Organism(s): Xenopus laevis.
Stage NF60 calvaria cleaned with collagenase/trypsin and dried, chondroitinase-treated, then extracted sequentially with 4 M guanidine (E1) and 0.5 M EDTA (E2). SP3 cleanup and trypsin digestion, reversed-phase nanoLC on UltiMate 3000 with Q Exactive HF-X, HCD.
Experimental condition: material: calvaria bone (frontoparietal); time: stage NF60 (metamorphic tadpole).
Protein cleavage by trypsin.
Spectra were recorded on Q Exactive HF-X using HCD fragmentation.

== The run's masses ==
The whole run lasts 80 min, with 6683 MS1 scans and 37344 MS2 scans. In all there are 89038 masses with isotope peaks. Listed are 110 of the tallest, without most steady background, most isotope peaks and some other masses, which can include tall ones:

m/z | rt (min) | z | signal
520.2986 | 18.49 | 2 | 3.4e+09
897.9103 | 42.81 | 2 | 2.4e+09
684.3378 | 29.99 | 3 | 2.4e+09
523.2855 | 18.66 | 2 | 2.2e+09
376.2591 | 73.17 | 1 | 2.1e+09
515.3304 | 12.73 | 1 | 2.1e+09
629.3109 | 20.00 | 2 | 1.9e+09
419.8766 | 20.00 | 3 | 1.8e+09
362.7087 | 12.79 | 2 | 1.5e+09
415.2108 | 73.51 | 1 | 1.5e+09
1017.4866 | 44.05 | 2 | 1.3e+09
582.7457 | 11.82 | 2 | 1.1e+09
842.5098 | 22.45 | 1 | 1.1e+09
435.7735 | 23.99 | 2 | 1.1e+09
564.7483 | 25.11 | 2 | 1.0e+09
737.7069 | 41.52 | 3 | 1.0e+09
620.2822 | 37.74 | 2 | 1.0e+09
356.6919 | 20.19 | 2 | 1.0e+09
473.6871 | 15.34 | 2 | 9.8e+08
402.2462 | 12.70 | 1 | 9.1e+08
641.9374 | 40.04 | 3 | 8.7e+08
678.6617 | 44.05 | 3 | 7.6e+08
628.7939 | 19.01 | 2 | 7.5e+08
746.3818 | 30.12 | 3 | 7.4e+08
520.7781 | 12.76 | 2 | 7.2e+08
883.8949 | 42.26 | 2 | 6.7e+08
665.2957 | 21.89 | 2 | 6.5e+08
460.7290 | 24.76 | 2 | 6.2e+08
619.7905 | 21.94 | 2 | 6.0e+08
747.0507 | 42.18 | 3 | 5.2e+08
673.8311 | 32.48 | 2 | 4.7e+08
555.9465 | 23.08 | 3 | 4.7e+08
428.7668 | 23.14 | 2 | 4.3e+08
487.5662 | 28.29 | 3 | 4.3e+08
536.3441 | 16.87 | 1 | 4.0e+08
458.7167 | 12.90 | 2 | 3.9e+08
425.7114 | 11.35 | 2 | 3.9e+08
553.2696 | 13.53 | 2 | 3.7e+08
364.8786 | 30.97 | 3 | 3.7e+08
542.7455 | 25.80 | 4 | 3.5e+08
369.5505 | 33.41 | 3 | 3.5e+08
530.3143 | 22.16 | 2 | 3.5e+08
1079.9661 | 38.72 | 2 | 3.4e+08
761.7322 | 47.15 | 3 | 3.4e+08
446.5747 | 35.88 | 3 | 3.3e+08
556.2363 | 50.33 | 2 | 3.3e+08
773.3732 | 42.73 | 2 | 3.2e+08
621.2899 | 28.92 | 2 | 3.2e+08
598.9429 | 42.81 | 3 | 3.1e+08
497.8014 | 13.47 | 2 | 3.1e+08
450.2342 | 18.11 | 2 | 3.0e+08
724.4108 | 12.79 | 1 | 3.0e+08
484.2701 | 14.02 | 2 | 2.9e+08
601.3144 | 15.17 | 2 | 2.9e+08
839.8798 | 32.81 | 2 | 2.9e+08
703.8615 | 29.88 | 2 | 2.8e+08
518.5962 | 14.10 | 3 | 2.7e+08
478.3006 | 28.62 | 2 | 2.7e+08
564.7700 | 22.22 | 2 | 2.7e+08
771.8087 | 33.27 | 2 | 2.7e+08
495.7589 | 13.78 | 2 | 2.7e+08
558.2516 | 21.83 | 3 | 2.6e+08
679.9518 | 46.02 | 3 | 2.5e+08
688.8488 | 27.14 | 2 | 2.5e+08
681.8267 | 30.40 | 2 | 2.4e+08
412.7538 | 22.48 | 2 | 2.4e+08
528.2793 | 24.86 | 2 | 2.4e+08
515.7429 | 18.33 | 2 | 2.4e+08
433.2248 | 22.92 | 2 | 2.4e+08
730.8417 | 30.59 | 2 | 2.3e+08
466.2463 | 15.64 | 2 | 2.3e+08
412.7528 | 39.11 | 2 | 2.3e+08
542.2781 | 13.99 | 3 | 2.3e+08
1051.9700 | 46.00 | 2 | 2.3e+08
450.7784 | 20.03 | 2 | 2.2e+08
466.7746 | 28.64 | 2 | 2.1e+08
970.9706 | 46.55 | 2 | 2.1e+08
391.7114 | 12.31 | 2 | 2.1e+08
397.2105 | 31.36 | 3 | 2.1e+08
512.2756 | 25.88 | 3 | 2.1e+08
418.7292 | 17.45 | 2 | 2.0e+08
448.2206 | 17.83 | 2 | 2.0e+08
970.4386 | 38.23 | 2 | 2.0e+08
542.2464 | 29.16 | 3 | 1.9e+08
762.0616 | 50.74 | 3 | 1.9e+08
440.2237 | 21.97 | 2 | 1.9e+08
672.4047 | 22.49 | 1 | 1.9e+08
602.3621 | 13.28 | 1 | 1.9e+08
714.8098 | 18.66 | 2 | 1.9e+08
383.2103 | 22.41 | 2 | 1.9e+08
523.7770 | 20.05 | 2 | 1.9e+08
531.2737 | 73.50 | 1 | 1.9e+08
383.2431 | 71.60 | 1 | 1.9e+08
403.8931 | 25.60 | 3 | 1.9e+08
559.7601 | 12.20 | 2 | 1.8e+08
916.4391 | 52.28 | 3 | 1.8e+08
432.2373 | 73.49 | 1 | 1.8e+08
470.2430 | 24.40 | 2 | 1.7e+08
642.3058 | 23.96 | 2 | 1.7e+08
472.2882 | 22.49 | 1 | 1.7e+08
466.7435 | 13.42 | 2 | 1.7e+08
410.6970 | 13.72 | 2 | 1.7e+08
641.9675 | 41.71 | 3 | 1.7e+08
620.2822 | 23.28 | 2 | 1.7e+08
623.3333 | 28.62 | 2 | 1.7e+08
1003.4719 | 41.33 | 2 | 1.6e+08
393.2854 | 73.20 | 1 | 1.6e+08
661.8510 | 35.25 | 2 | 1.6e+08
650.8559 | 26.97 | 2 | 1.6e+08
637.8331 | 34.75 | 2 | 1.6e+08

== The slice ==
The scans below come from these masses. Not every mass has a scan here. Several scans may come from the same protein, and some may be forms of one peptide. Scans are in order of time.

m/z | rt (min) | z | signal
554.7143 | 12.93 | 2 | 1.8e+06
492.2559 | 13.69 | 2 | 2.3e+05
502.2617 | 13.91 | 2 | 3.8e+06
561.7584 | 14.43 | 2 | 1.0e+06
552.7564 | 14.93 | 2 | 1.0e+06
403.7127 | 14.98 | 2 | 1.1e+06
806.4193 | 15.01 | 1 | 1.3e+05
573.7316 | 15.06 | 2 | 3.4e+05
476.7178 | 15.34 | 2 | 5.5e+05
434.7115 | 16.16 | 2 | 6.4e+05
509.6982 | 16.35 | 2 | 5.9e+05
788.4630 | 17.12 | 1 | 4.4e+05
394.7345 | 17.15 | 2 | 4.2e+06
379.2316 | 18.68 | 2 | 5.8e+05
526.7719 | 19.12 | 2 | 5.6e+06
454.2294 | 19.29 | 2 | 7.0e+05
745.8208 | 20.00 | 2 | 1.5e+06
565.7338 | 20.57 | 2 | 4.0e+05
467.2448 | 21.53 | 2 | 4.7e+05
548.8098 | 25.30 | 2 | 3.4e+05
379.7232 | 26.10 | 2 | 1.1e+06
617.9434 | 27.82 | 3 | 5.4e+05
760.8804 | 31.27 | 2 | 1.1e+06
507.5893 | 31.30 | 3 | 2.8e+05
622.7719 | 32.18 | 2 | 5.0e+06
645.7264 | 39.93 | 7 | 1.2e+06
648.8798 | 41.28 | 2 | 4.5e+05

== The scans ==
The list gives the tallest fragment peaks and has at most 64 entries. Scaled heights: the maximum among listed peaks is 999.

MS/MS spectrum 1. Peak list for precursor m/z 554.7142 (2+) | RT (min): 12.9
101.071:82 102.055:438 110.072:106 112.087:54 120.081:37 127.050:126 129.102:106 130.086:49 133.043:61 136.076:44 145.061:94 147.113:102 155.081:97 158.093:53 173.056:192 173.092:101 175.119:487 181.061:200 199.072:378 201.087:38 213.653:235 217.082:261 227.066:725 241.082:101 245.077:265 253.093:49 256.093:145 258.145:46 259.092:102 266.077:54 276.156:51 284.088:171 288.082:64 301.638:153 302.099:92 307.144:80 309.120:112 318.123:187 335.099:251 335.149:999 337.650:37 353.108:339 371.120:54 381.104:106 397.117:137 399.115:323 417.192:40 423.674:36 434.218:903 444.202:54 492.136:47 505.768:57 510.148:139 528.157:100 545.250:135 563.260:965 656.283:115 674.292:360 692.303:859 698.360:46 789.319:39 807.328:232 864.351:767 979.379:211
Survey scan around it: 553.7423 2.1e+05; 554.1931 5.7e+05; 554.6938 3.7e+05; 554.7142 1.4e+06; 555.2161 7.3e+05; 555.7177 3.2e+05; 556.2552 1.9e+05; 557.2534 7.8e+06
Peak identities:
175.119 → y1
335.149 → y2
434.218 → y3
563.260 → y4
692.303 → y5
807.328 → y6
864.351 → y7
979.379 → y8
245.077 → b2
302.099 → b3
158.093 → y1-17
318.123 → y2-17
417.192 → y3-17
545.250 → y4-18
674.292 → y5-18
337.650 → y5-18^2
789.319 → y6-18
423.674 → y7-18^2
227.066 → b2-18
284.088 → b3-18
399.115 → b4-18
528.157 → b5-18
102.055 → a1
217.082 → a2
145.061 → DG-28 internal
173.056 → DG internal
241.082 → EE-18 internal
259.092 → EE internal
288.082 → DGD internal
112.087 → imm R-17
133.043 → imm C(cam)
Potential peptides:
* EDGDEEVC(cam)R (prob. 0.99)

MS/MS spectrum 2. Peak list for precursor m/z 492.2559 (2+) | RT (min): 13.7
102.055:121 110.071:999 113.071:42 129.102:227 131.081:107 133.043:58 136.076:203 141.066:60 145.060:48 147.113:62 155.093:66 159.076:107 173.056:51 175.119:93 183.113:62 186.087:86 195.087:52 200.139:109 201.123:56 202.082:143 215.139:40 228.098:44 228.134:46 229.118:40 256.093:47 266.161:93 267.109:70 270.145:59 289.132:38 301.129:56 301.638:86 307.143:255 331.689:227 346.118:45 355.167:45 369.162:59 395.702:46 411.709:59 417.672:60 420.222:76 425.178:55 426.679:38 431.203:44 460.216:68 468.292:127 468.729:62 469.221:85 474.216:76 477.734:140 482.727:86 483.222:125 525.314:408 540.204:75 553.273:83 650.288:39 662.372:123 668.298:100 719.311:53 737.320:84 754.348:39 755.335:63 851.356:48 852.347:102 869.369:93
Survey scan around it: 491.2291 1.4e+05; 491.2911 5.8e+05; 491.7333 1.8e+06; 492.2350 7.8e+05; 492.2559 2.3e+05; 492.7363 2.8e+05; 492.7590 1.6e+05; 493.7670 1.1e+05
Peak identities:
175.119 → y1
468.292 → y4
525.314 → y5
662.372 → y6
331.689 → y6^2
159.076 → b2
307.143 → b6^2
141.066 → b2-18
131.081 → a2
195.087 → HG internal
301.129 → YH internal
110.071 → imm H
136.076 → imm Y
Potential peptides:
* SAYHGPPVR (prob. 0.99)

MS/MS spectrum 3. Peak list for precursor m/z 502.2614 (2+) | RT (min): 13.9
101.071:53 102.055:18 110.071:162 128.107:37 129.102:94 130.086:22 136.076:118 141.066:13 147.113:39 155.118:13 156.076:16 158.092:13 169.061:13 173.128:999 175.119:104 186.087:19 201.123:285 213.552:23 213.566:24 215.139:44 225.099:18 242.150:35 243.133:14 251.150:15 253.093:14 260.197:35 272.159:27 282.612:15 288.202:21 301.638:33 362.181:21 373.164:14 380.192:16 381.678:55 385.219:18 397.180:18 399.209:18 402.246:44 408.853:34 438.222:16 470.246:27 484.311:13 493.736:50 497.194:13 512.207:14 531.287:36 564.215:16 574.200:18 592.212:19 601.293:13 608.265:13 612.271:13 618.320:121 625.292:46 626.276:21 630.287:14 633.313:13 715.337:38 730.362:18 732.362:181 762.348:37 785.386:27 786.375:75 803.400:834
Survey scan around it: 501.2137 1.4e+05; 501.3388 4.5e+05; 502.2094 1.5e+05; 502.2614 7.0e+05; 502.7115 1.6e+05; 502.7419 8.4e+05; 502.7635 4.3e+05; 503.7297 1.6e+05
Peak identities:
175.119 → y1
288.202 → y2
402.246 → y3
531.287 → y4
618.320 → y5
732.362 → y6
803.400 → y7
201.123 → b2
272.159 → b3
158.092 → y1-17
385.219 → y3-17
601.293 → y5-17
715.337 → y6-17
785.386 → y7-18
786.375 → y7-17
173.128 → a2
186.087 → AN internal
102.055 → imm E
Potential peptides:
* TVANSENIR (prob. 0.99)
Further peaks fit a co-eluting peptide: DDHSHYPDDHGPYASHR, charge 4, m/z 502.21; its peaks: y3 399.209, y4 470.246, b5 592.212, y5 633.313, y6 730.362

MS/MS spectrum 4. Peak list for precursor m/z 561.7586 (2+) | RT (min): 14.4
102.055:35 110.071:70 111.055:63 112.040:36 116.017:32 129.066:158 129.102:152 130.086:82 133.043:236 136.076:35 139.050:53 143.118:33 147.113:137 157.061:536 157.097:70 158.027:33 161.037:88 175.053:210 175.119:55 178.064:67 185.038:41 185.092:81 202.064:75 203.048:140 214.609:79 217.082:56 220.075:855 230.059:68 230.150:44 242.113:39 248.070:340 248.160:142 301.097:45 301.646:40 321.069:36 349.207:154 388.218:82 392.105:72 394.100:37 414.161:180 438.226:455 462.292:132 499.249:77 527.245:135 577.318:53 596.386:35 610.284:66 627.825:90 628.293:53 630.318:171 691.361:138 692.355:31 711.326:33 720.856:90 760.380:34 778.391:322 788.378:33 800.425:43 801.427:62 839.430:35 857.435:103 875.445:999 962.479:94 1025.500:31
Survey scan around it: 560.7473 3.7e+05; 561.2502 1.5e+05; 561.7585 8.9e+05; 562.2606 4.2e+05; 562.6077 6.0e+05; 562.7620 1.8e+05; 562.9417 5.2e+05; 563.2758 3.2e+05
Peak identities:
147.113 → y1
248.160 → y2
349.207 → y3
462.292 → y4
577.318 → y5
691.361 → y6
778.391 → y7
875.445 → y8
438.226 → y8^2
962.479 → y9
248.070 → b2
129.102 → y1-18
130.086 → y1-17
230.150 → y2-18
760.380 → y7-18
857.435 → y8-18
230.059 → b2-18
133.043 → a1
220.075 → a2
157.097 → SP-28 internal
185.092 → SP internal
414.161 → PSND internal
527.245 → PSNDL internal
628.293 → PSNDLT internal
Potential peptides:
* C(cam)SPSNDLTTK (prob. 0.99)

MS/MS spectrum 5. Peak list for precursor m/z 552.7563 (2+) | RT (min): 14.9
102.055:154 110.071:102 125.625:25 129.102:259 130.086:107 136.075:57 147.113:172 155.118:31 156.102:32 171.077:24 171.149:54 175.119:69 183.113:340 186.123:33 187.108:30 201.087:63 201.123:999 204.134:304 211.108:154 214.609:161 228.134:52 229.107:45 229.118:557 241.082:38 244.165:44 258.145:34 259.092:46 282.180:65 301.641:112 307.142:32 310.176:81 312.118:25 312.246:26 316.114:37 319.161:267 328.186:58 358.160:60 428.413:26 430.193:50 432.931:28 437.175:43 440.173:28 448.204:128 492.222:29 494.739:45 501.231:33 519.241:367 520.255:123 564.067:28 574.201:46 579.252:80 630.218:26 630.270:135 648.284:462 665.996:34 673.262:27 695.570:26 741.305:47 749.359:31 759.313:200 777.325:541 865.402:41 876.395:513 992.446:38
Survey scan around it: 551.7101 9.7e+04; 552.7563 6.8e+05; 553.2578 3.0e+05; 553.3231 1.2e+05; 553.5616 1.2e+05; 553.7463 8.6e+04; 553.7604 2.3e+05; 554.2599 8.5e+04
Peak identities:
147.113 → y1
204.134 → y2
319.161 → y3
448.204 → y4
519.241 → y5
648.284 → y6
777.325 → y7
876.395 → y8
229.118 → b2
328.186 → b3
129.102 → y1-18
130.086 → y1-17
186.123 → y2-18
187.108 → y2-17
430.193 → y4-18
501.231 → y5-18
630.270 → y6-18
759.313 → y7-18
211.108 → b2-18
310.176 → b3-18
102.055 → a1
201.123 → a2
201.087 → EA internal
241.082 → EE-18 internal
259.092 → EE internal
316.114 → AEN(deam) internal
358.160 → VEE internal
Potential peptides:
* EVVEEAEN(deam)GK (prob. 0.99)

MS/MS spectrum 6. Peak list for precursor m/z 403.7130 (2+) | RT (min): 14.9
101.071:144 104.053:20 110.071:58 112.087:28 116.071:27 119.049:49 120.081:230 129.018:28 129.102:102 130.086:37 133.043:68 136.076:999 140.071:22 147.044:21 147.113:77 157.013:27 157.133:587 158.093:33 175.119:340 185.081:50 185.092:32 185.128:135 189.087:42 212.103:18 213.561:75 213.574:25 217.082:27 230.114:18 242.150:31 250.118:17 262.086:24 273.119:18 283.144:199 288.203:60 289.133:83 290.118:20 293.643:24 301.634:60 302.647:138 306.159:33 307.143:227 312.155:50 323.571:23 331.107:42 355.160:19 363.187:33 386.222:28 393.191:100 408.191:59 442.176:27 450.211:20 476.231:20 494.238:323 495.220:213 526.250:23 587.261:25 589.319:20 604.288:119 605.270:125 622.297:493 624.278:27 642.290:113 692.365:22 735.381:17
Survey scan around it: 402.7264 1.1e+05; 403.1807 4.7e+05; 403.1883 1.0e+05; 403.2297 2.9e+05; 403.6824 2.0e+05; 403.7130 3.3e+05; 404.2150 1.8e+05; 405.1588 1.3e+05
Peak identities:
175.119 → y1
306.159 → y2
393.191 → y3
494.238 → y4
622.297 → y5
735.381 → y6
185.128 → b2
158.093 → y1-17
289.133 → y2-17
476.231 → y4-18
604.288 → y5-18
605.270 → y5-17
302.647 → y5-18^2
157.133 → a2
189.087 → TS internal
212.103 → QT-18 internal
230.114 → QT internal
242.150 → LQ internal
101.071 → imm Q
104.053 → imm M
112.087 → imm R-17
Potential peptides:
* ALQTSMR (prob. 0.99)

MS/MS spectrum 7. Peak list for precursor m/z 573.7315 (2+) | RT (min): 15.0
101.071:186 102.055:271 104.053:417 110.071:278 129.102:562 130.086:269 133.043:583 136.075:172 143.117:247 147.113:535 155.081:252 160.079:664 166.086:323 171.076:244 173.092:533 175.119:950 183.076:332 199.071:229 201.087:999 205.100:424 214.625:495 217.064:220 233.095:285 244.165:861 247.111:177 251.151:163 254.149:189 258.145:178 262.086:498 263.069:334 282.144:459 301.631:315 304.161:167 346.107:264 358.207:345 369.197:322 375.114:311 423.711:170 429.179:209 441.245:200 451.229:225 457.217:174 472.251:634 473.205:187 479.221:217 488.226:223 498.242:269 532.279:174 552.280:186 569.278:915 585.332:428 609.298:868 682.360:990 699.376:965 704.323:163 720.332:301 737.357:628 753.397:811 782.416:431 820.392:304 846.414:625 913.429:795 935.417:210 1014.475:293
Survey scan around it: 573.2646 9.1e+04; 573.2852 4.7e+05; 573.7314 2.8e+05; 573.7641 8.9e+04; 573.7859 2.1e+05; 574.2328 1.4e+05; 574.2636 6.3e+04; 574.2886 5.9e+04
Peak identities:
175.119 → y1
304.161 → y2
451.229 → y3
552.280 → y4
609.298 → y5
737.357 → y6
263.069 → b2
720.332 → y6-17
820.392 → y7-64
935.417 → y8-64
199.071 → b2-64
346.107 → b3-64
101.071 → imm Q
102.055 → imm E
104.053 → imm M
Potential peptides:
* M(ox)DM(ox)QGTFER (prob. 0.99)
Further peaks fit a co-eluting peptide: EAVM(ox)NINNPK, charge 2, m/z 573.28; its peaks: y1 147.113, b2 201.087, y2 244.165, y3 358.207, y4 472.251, y5 585.332, y6 699.376, y7 846.414

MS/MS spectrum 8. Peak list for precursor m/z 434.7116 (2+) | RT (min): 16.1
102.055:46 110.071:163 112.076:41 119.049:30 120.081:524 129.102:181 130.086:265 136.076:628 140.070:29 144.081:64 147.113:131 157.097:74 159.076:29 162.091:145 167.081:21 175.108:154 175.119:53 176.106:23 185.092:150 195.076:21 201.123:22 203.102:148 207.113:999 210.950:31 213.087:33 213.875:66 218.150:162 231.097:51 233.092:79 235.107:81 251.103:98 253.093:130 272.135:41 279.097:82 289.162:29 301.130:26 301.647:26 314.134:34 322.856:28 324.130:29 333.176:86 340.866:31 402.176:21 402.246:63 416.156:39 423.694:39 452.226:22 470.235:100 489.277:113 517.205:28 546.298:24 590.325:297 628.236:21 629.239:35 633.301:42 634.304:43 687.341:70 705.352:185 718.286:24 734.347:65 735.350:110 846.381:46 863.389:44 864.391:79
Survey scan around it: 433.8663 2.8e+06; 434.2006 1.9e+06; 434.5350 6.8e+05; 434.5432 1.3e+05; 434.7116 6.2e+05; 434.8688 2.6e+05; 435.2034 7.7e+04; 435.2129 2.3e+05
Peak identities:
175.119 → y1
289.162 → y2
402.246 → y3
489.277 → y4
590.325 → y5
705.352 → y6
279.097 → b2
272.135 → y2-17
687.341 → y6-18
251.103 → a2
136.076 → imm Y
Potential peptides:
* YDTSLNR (prob. 0.95)
Further peaks fit a co-eluting peptide: SFTTETYHDAK, charge 3, m/z 433.87; its peaks: y1 147.113, y2 218.150, b2 235.107, y3 333.176, y4 470.235, y5 633.301, y6 734.347, y7 863.389

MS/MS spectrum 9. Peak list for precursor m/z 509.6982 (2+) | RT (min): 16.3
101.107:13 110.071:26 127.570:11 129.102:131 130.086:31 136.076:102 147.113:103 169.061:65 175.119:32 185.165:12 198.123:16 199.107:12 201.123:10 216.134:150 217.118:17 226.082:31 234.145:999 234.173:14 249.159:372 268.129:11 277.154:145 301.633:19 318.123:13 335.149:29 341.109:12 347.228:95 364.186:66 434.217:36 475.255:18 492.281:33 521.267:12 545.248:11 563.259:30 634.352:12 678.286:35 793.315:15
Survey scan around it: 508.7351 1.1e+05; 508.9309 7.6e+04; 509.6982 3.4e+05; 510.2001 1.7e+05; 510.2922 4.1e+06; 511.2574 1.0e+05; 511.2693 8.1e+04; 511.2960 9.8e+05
Peak identities:
175.119 → y1
335.149 → y2
434.217 → y3
563.259 → y4
678.286 → y5
793.315 → y6
169.061 → b2
226.082 → b3
341.109 → b4
318.123 → y2-17
545.248 → y4-18
Potential peptides:
* AN(-nh3)GDDEVC(cam)R (prob. 0.40)

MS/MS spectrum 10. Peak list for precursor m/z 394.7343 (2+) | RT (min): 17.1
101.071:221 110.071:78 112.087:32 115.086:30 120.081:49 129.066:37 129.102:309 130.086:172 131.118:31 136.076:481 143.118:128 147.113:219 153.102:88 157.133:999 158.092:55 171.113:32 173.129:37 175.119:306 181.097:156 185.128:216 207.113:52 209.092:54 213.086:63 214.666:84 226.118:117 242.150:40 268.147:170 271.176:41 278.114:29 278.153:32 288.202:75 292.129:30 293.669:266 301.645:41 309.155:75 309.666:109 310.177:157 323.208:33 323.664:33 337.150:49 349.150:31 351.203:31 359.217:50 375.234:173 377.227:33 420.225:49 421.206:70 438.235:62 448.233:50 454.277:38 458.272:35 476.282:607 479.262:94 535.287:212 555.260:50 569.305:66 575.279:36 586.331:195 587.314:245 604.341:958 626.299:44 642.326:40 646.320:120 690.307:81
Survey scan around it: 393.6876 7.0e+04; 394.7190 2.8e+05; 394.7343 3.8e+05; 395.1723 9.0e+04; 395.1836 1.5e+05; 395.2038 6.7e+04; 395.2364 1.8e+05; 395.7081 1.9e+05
Peak identities:
175.119 → y1
288.202 → y2
375.234 → y3
476.282 → y4
604.341 → y5
359.217 → y6^2
185.128 → b2
158.092 → y1-17
271.176 → y2-17
458.272 → y4-18
586.331 → y5-18
587.314 → y5-17
293.669 → y5-18^2
157.133 → a2
242.150 → LQ internal
101.071 → imm Q
112.087 → imm R-17
Potential peptides:
* ALQTSLR (prob. 0.98)

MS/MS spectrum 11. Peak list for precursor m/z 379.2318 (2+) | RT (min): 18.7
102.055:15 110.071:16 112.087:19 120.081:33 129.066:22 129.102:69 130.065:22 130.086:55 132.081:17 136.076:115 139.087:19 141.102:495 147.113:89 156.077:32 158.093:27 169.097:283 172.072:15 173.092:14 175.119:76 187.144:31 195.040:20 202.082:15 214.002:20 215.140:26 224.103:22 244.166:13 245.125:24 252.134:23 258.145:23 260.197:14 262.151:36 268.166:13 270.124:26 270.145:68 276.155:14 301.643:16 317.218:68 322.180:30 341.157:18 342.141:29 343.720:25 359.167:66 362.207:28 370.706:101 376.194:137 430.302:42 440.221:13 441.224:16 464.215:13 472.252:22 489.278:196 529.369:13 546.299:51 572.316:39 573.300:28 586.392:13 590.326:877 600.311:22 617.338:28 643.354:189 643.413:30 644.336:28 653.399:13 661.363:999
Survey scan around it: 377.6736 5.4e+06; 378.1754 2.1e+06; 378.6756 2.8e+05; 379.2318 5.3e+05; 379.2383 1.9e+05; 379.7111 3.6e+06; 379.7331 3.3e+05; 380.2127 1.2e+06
Peak identities:
147.113 → y1
260.197 → y2
317.218 → y3
430.302 → y4
529.369 → y5
586.392 → y6
643.413 → y7
172.072 → b2
129.102 → y1-18
130.086 → y1-17
Potential peptides:
* NGGVIGIK (prob. 0.90)

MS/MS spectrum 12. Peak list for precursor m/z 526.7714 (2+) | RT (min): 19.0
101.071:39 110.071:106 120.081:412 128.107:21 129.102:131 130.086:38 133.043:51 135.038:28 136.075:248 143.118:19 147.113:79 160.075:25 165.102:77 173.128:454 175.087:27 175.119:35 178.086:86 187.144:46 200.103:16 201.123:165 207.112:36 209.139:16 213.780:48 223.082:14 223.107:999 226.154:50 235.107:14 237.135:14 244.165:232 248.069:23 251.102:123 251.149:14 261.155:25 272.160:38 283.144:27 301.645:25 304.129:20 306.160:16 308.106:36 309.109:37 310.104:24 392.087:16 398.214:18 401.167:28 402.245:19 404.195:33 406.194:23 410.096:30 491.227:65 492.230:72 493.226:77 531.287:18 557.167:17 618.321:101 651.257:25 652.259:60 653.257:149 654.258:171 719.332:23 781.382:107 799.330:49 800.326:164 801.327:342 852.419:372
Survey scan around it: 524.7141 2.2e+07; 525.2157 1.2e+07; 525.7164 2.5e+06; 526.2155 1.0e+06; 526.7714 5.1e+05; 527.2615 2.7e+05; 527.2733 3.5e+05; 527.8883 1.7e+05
Peak identities:
175.119 → y1
402.245 → y3
531.287 → y4
618.321 → y5
781.382 → y6
852.419 → y7
201.123 → b2
272.160 → b3
173.128 → a2
244.165 → a3
136.075 → imm Y
Potential peptides:
* TVAYSENIR (prob. 0.99)

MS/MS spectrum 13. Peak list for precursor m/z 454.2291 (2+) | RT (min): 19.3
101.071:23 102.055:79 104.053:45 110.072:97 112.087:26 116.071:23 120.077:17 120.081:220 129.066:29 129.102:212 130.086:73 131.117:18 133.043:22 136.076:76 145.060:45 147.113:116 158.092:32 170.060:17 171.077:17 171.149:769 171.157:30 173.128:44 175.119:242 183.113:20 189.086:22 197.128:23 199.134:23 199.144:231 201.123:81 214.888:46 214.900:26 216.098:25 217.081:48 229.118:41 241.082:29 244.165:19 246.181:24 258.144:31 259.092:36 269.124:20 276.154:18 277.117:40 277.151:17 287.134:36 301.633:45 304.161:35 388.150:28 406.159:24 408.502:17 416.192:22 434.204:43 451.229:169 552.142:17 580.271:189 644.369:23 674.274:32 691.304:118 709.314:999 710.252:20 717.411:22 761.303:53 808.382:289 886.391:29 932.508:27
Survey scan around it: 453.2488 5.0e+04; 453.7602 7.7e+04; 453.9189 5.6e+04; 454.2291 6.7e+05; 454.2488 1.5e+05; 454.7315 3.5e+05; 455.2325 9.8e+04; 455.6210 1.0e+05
Peak identities:
175.119 → y1
304.161 → y2
451.229 → y3
580.271 → y4
709.314 → y5
808.382 → y6
199.144 → b2
158.092 → y1-17
287.134 → y2-17
434.204 → y3-17
691.304 → y5-18
171.149 → a2
201.123 → VE-28 internal
229.118 → VE internal
241.082 → EE-18 internal
259.092 → EE internal
277.117 → EF internal
388.150 → EEF-18 internal
406.159 → EEF internal
102.055 → imm E
112.087 → imm R-17
120.081 → imm F
Potential peptides:
* VVEEFER (prob. 0.99)

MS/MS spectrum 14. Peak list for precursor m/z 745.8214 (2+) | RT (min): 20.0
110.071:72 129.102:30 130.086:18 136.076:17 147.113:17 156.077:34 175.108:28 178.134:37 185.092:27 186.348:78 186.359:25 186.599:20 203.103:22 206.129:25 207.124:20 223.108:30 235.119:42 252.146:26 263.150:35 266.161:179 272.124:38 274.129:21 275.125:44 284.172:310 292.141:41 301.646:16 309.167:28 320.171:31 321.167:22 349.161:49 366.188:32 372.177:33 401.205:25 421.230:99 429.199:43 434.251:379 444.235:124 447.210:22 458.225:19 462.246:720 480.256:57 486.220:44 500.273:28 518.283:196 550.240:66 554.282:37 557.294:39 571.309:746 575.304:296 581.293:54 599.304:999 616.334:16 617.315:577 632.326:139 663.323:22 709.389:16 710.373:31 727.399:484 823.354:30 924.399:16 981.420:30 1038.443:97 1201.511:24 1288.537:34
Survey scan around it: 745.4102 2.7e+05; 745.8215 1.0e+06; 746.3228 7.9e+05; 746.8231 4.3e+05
Peak identities:
550.240 → y5
663.323 → y6
823.354 → y7
924.399 → y8
981.420 → y9
1038.443 → y10
1201.511 → y11
1288.537 → y12
203.103 → b2
185.092 → b2-18
272.124 → b3-18
175.108 → a2
136.076 → imm Y
Potential peptides:
* TTSYGGTC(cam)IGTC(cam)GR (prob. 0.90)

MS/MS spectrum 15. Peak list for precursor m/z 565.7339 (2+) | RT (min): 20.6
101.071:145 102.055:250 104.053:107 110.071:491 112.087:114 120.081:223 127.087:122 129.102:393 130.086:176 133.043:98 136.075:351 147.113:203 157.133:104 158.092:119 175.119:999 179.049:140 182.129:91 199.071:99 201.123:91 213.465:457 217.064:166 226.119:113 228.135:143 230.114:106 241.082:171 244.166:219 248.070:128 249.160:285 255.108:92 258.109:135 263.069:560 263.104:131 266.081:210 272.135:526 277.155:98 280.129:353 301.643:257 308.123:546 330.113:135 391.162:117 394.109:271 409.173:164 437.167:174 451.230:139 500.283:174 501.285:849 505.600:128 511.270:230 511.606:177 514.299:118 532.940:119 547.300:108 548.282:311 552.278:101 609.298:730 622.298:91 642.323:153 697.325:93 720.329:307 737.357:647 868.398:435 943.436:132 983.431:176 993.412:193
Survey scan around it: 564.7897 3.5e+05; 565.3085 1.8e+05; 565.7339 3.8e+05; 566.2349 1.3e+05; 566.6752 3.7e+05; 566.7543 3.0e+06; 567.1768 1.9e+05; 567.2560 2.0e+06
Relative to scan 7, this peptide measures about 16.00 Da lighter. Shared peaks include that scan's b2, y1, y3, y4, y5 and y6.
Peak identities:
175.119 → y1
451.230 → y3
552.278 → y4
609.298 → y5
737.357 → y6
868.398 → y7
983.431 → y8
263.069 → b2
394.109 → b3
158.092 → y1-17
720.329 → y6-17
199.071 → b2-64
330.113 → b3-64
101.071 → imm Q
102.055 → imm E
104.053 → imm M
112.087 → imm R-17
120.081 → imm F
Potential peptides:
* M(ox)DMQGTFER (prob. 0.99)

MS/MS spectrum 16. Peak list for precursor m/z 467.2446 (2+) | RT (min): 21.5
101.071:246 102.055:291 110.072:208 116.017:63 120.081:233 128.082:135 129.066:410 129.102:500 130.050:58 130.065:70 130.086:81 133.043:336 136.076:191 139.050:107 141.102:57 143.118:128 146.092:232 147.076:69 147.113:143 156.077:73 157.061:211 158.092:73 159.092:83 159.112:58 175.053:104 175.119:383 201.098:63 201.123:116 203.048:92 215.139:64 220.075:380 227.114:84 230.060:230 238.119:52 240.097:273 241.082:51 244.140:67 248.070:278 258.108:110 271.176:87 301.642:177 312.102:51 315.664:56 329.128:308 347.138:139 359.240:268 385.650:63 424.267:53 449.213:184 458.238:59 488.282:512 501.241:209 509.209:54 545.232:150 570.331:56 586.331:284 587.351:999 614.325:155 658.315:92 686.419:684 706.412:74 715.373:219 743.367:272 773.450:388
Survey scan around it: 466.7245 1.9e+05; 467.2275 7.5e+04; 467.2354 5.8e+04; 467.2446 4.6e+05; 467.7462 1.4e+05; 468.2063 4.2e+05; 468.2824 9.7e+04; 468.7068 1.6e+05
Peak identities:
175.119 → y1
359.240 → y3
488.282 → y4
587.351 → y5
686.419 → y6
773.450 → y7
248.070 → b2
347.138 → b3
158.092 → y1-17
271.176 → y2-17
230.060 → b2-18
329.128 → b3-18
133.043 → a1
220.075 → a2
458.238 → prec-18^2
102.055 → imm E
Potential peptides:
* C(cam)SVVEAIR (prob. 0.99)

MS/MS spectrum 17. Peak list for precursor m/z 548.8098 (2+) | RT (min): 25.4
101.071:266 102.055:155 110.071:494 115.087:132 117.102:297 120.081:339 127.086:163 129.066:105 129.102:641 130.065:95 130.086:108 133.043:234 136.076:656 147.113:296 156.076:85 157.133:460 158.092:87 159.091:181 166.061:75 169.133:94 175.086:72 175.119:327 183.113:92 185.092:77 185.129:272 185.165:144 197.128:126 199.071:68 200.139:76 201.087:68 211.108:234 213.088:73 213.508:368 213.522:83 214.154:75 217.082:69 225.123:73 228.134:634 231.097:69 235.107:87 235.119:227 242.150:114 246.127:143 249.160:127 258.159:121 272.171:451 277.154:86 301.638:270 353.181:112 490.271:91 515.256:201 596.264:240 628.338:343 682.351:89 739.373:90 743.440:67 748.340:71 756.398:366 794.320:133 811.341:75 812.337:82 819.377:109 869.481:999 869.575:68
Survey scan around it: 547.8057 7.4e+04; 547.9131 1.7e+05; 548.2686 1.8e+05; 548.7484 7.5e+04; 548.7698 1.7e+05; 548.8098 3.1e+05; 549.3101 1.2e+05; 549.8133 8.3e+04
Peak identities:
175.119 → y1
272.171 → y2
515.256 → y4
628.338 → y5
756.398 → y6
869.481 → y7
228.134 → b2
158.092 → y1-17
739.373 → y6-17
490.271 → y8-18^2
211.108 → b2-17
200.139 → a2
101.071 → imm Q
102.055 → imm E
Potential peptides:
* VQLQLNEPR (prob. 0.99)

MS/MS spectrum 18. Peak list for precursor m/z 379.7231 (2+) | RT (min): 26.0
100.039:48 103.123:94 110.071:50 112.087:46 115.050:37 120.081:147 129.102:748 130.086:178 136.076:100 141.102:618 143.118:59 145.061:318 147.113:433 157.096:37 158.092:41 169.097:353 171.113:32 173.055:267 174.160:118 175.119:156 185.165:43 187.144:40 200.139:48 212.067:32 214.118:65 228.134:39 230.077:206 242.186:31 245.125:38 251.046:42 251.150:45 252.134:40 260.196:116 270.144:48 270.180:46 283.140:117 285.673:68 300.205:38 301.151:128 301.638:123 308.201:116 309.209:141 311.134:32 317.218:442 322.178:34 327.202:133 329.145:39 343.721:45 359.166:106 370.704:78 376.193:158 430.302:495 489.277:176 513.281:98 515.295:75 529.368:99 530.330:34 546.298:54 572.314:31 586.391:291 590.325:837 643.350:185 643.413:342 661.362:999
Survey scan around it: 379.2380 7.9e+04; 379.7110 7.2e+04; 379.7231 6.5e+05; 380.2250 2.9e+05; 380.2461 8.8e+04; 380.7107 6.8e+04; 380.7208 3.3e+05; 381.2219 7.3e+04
Against scan 11, the neutral mass is about 0.98 Da heavier. Shared peaks include that scan's y1, y2, y3, y4, y5, y6 and y7. Moved by the same mass: that scan's b2 to 173.055.
Peak identities:
147.113 → y1
260.196 → y2
317.218 → y3
430.302 → y4
529.368 → y5
586.391 → y6
643.413 → y7
173.055 → b2
230.077 → b3
329.145 → b4
129.102 → y1-18
130.086 → y1-17
242.186 → y2-18
212.067 → b3-18
311.134 → b4-18
145.061 → a2
301.151 → a4
214.118 → GGV internal
270.180 → GVI internal
327.202 → GGVI internal
Potential peptides:
* N(deam)GGVIGIK (prob. 0.99)

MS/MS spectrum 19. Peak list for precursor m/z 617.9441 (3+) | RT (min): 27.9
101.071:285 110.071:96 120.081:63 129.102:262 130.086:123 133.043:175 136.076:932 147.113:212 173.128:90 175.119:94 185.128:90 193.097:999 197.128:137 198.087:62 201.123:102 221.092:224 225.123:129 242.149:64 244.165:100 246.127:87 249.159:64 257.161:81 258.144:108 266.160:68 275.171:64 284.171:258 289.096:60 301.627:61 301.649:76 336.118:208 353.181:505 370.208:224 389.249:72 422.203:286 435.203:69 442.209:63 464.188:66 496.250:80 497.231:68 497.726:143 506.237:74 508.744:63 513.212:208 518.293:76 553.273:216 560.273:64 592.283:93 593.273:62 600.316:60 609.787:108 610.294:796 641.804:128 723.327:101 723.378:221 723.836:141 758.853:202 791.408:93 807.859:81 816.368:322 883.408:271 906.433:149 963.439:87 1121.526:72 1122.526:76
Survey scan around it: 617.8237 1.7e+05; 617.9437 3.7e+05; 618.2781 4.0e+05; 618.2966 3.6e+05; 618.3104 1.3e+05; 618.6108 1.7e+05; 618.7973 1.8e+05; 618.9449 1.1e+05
Peak identities:
147.113 → y1
275.171 → y2
435.203 → y3
506.237 → y4
593.273 → y5
963.439 → y8
560.273 → y9^2
641.804 → y10^2
758.853 → y12^2
816.368 → y13^2
221.092 → b2
336.118 → b3
129.102 → y1-18
130.086 → y1-17
257.161 → y2-18
258.144 → y2-17
807.859 → y13-17^2
193.097 → a2
101.071 → imm Q
133.043 → imm C(cam)
136.076 → imm Y
Potential peptides:
* GYDAYYRPC(cam)LSAC(cam)QK (prob. 0.99)

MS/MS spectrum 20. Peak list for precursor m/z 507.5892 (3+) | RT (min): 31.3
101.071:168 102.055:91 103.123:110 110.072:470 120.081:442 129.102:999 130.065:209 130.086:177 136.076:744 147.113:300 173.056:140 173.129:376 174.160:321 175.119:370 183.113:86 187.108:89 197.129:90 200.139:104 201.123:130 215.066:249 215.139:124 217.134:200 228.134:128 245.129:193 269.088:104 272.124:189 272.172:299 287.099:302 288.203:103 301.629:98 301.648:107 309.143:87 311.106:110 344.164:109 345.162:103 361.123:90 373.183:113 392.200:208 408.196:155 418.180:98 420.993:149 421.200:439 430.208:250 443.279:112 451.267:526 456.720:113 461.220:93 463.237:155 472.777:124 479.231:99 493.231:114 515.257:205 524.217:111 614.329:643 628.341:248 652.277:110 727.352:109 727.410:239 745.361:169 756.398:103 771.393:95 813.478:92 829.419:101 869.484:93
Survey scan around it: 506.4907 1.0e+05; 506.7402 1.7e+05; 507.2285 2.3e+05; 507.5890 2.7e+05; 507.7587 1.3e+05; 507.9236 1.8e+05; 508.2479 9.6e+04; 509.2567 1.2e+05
Relative to scan 17, the neutral mass is about 424.14 Da heavier. Recurring here: scan 17's y1, y2, y4, y5, y6 and y7. Moved by the same mass: that scan's b2 to 652.277 (b5 here).
Peak identities:
175.119 → y1
272.172 → y2
515.257 → y4
628.341 → y5
756.398 → y6
869.484 → y7
311.106 → b2
524.217 → b4
652.277 → b5
829.419 → b7-64
101.071 → imm Q
102.055 → imm E
136.076 → imm Y
Potential peptides:
* YM(ox)NVQLQLNEPR (prob. 0.99)

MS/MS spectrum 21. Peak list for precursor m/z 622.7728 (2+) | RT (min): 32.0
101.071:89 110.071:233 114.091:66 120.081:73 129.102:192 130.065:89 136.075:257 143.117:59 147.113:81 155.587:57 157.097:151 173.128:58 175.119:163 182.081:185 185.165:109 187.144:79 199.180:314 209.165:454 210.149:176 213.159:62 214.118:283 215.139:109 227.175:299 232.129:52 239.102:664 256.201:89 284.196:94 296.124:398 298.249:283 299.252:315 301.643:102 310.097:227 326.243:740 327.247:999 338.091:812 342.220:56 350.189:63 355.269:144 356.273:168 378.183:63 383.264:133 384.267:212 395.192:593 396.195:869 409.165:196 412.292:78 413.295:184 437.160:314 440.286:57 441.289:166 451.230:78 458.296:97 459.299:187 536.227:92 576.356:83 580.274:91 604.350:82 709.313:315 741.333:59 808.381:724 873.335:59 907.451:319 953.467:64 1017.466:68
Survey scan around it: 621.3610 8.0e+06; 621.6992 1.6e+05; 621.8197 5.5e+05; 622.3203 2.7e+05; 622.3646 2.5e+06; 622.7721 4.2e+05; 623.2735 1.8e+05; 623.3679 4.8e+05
Relative to scan 13, this peptide measures about 337.09 Da heavier. The peaks in common include scan 13's y1, y3, y4, y5 and y6. Shifted by that mass: scan 13's b2 to 536.227 (b5 here).
Peak identities:
175.119 → y1
451.230 → y3
580.274 → y4
709.313 → y5
808.381 → y6
907.451 → y7
338.091 → b3
437.160 → b4
536.227 → b5
310.097 → a3
409.165 → a4
110.071 → imm H
120.081 → imm F
Potential peptides:
* C(pyrocam)GHVVEEFER (prob. 0.70)

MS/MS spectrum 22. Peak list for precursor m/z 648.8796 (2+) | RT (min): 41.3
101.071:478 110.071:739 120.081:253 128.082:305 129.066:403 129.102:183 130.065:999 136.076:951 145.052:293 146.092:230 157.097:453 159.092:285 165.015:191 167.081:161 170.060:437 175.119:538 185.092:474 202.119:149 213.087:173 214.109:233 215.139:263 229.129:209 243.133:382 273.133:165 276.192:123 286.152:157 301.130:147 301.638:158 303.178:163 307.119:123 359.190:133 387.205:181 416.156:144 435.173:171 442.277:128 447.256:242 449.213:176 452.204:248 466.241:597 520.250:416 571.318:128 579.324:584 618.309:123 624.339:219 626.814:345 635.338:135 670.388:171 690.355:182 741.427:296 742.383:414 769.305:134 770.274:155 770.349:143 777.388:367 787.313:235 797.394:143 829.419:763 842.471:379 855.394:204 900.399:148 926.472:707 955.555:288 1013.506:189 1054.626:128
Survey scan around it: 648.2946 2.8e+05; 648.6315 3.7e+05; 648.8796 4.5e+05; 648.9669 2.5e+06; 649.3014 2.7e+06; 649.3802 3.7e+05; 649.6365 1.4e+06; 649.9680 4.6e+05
Peak identities:
175.119 → y1
442.277 → y4
571.318 → y5
670.388 → y6
741.427 → y7
842.471 → y8
955.555 → y9
1054.626 → y10
243.133 → b2
229.129 → y2-17
215.139 → a2
Potential peptides:
* ELVLTAVEVPAR (prob. 0.99)

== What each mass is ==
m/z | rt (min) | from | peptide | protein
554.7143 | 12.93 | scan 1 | EDGDEEVC(cam)R | a variant or close relative of LOC494811 protein (Q63ZG5)
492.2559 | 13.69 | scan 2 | SAYHGPPVR | LOC494811 protein (Q63ZG5)
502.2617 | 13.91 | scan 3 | TVANSENIR | LOC494811 protein (Q63ZG5)
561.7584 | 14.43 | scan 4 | C(cam)SPSNDLTTK | a variant or close relative of LOC494811 protein (Q63ZG5)
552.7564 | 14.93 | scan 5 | EVVEEAEN(deam)GK | ptma-a (or a close relative)
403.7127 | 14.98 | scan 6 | ALQTSMR | LOC494811 protein (Q63ZG5)
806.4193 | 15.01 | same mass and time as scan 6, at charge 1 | ALQTSMR | LOC494811 protein (Q63ZG5)
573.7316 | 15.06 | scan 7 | M(ox)DM(ox)QGTFER | LOC494811 protein (Q63ZG5)
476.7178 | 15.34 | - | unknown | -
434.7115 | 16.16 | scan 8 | YDTSLNR | Glycosyl hydrolases family 22 (GH22) domain-containing protein (A0A974BWQ5)
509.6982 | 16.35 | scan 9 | AN(-nh3)GDDEVC(cam)R (only a guess) | LOC494811 protein (Q63ZG5), if the peptide is right
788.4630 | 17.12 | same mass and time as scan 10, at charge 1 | ALQTSLR | a variant or close relative of LOC494811 protein (Q63ZG5)
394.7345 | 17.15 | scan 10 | ALQTSLR | a variant or close relative of LOC494811 protein (Q63ZG5)
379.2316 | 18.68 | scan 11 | NGGVIGIK | Glycosyl hydrolases family 22 (GH22) domain-containing protein (A0A974BWQ5)
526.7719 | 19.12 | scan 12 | TVAYSENIR | a variant or close relative of LOC494811 protein (Q63ZG5)
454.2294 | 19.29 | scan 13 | VVEEFER | LOC494811 protein (Q63ZG5)
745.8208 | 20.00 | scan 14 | TTSYGGTC(cam)IGTC(cam)GR | LOC494811 protein (Q63ZG5)
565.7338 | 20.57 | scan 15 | M(ox)DMQGTFER | LOC494811 protein (Q63ZG5)
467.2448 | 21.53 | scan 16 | C(cam)SVVEAIR | Glycosyl hydrolases family 22 (GH22) domain-containing protein (A0A974BWQ5)
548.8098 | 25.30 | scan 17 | VQLQLNEPR | LOC494811 protein (Q63ZG5)
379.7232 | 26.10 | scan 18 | N(deam)GGVIGIK | Glycosyl hydrolases family 22 (GH22) domain-containing protein (A0A974BWQ5)
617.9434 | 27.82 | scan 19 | GYDAYYRPC(cam)LSAC(cam)QK | LOC494811 protein (Q63ZG5)
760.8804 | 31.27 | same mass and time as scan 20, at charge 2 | YM(ox)NVQLQLNEPR | LOC494811 protein (Q63ZG5)
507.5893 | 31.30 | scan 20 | YM(ox)NVQLQLNEPR | LOC494811 protein (Q63ZG5)
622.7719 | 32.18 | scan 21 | C(pyrocam)GHVVEEFER (uncertain) | LOC494811 protein (Q63ZG5), if the peptide is right
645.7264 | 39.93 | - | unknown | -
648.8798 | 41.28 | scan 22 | ELVLTAVEVPAR | a variant or close relative of LOC494811 protein (Q63ZG5)

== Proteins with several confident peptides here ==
- Scans 1, 2, 3, 4, 6, 7, 10, 12, 13, 14, 15, 17, 19, 20 and 22: 14 peptides of LOC494811 protein (LOC494811, Q63ZG5) or of its close relatives. Scans 9 and 21 may belong here too.
- Scans 8, 11, 16 and 18: 3 peptides of Glycosyl hydrolases family 22 (GH22) domain-containing protein (XELAEV_18043255mg, A0A974BWQ5). These scans cover residues 23-38 and 55-61 of its 140 residues.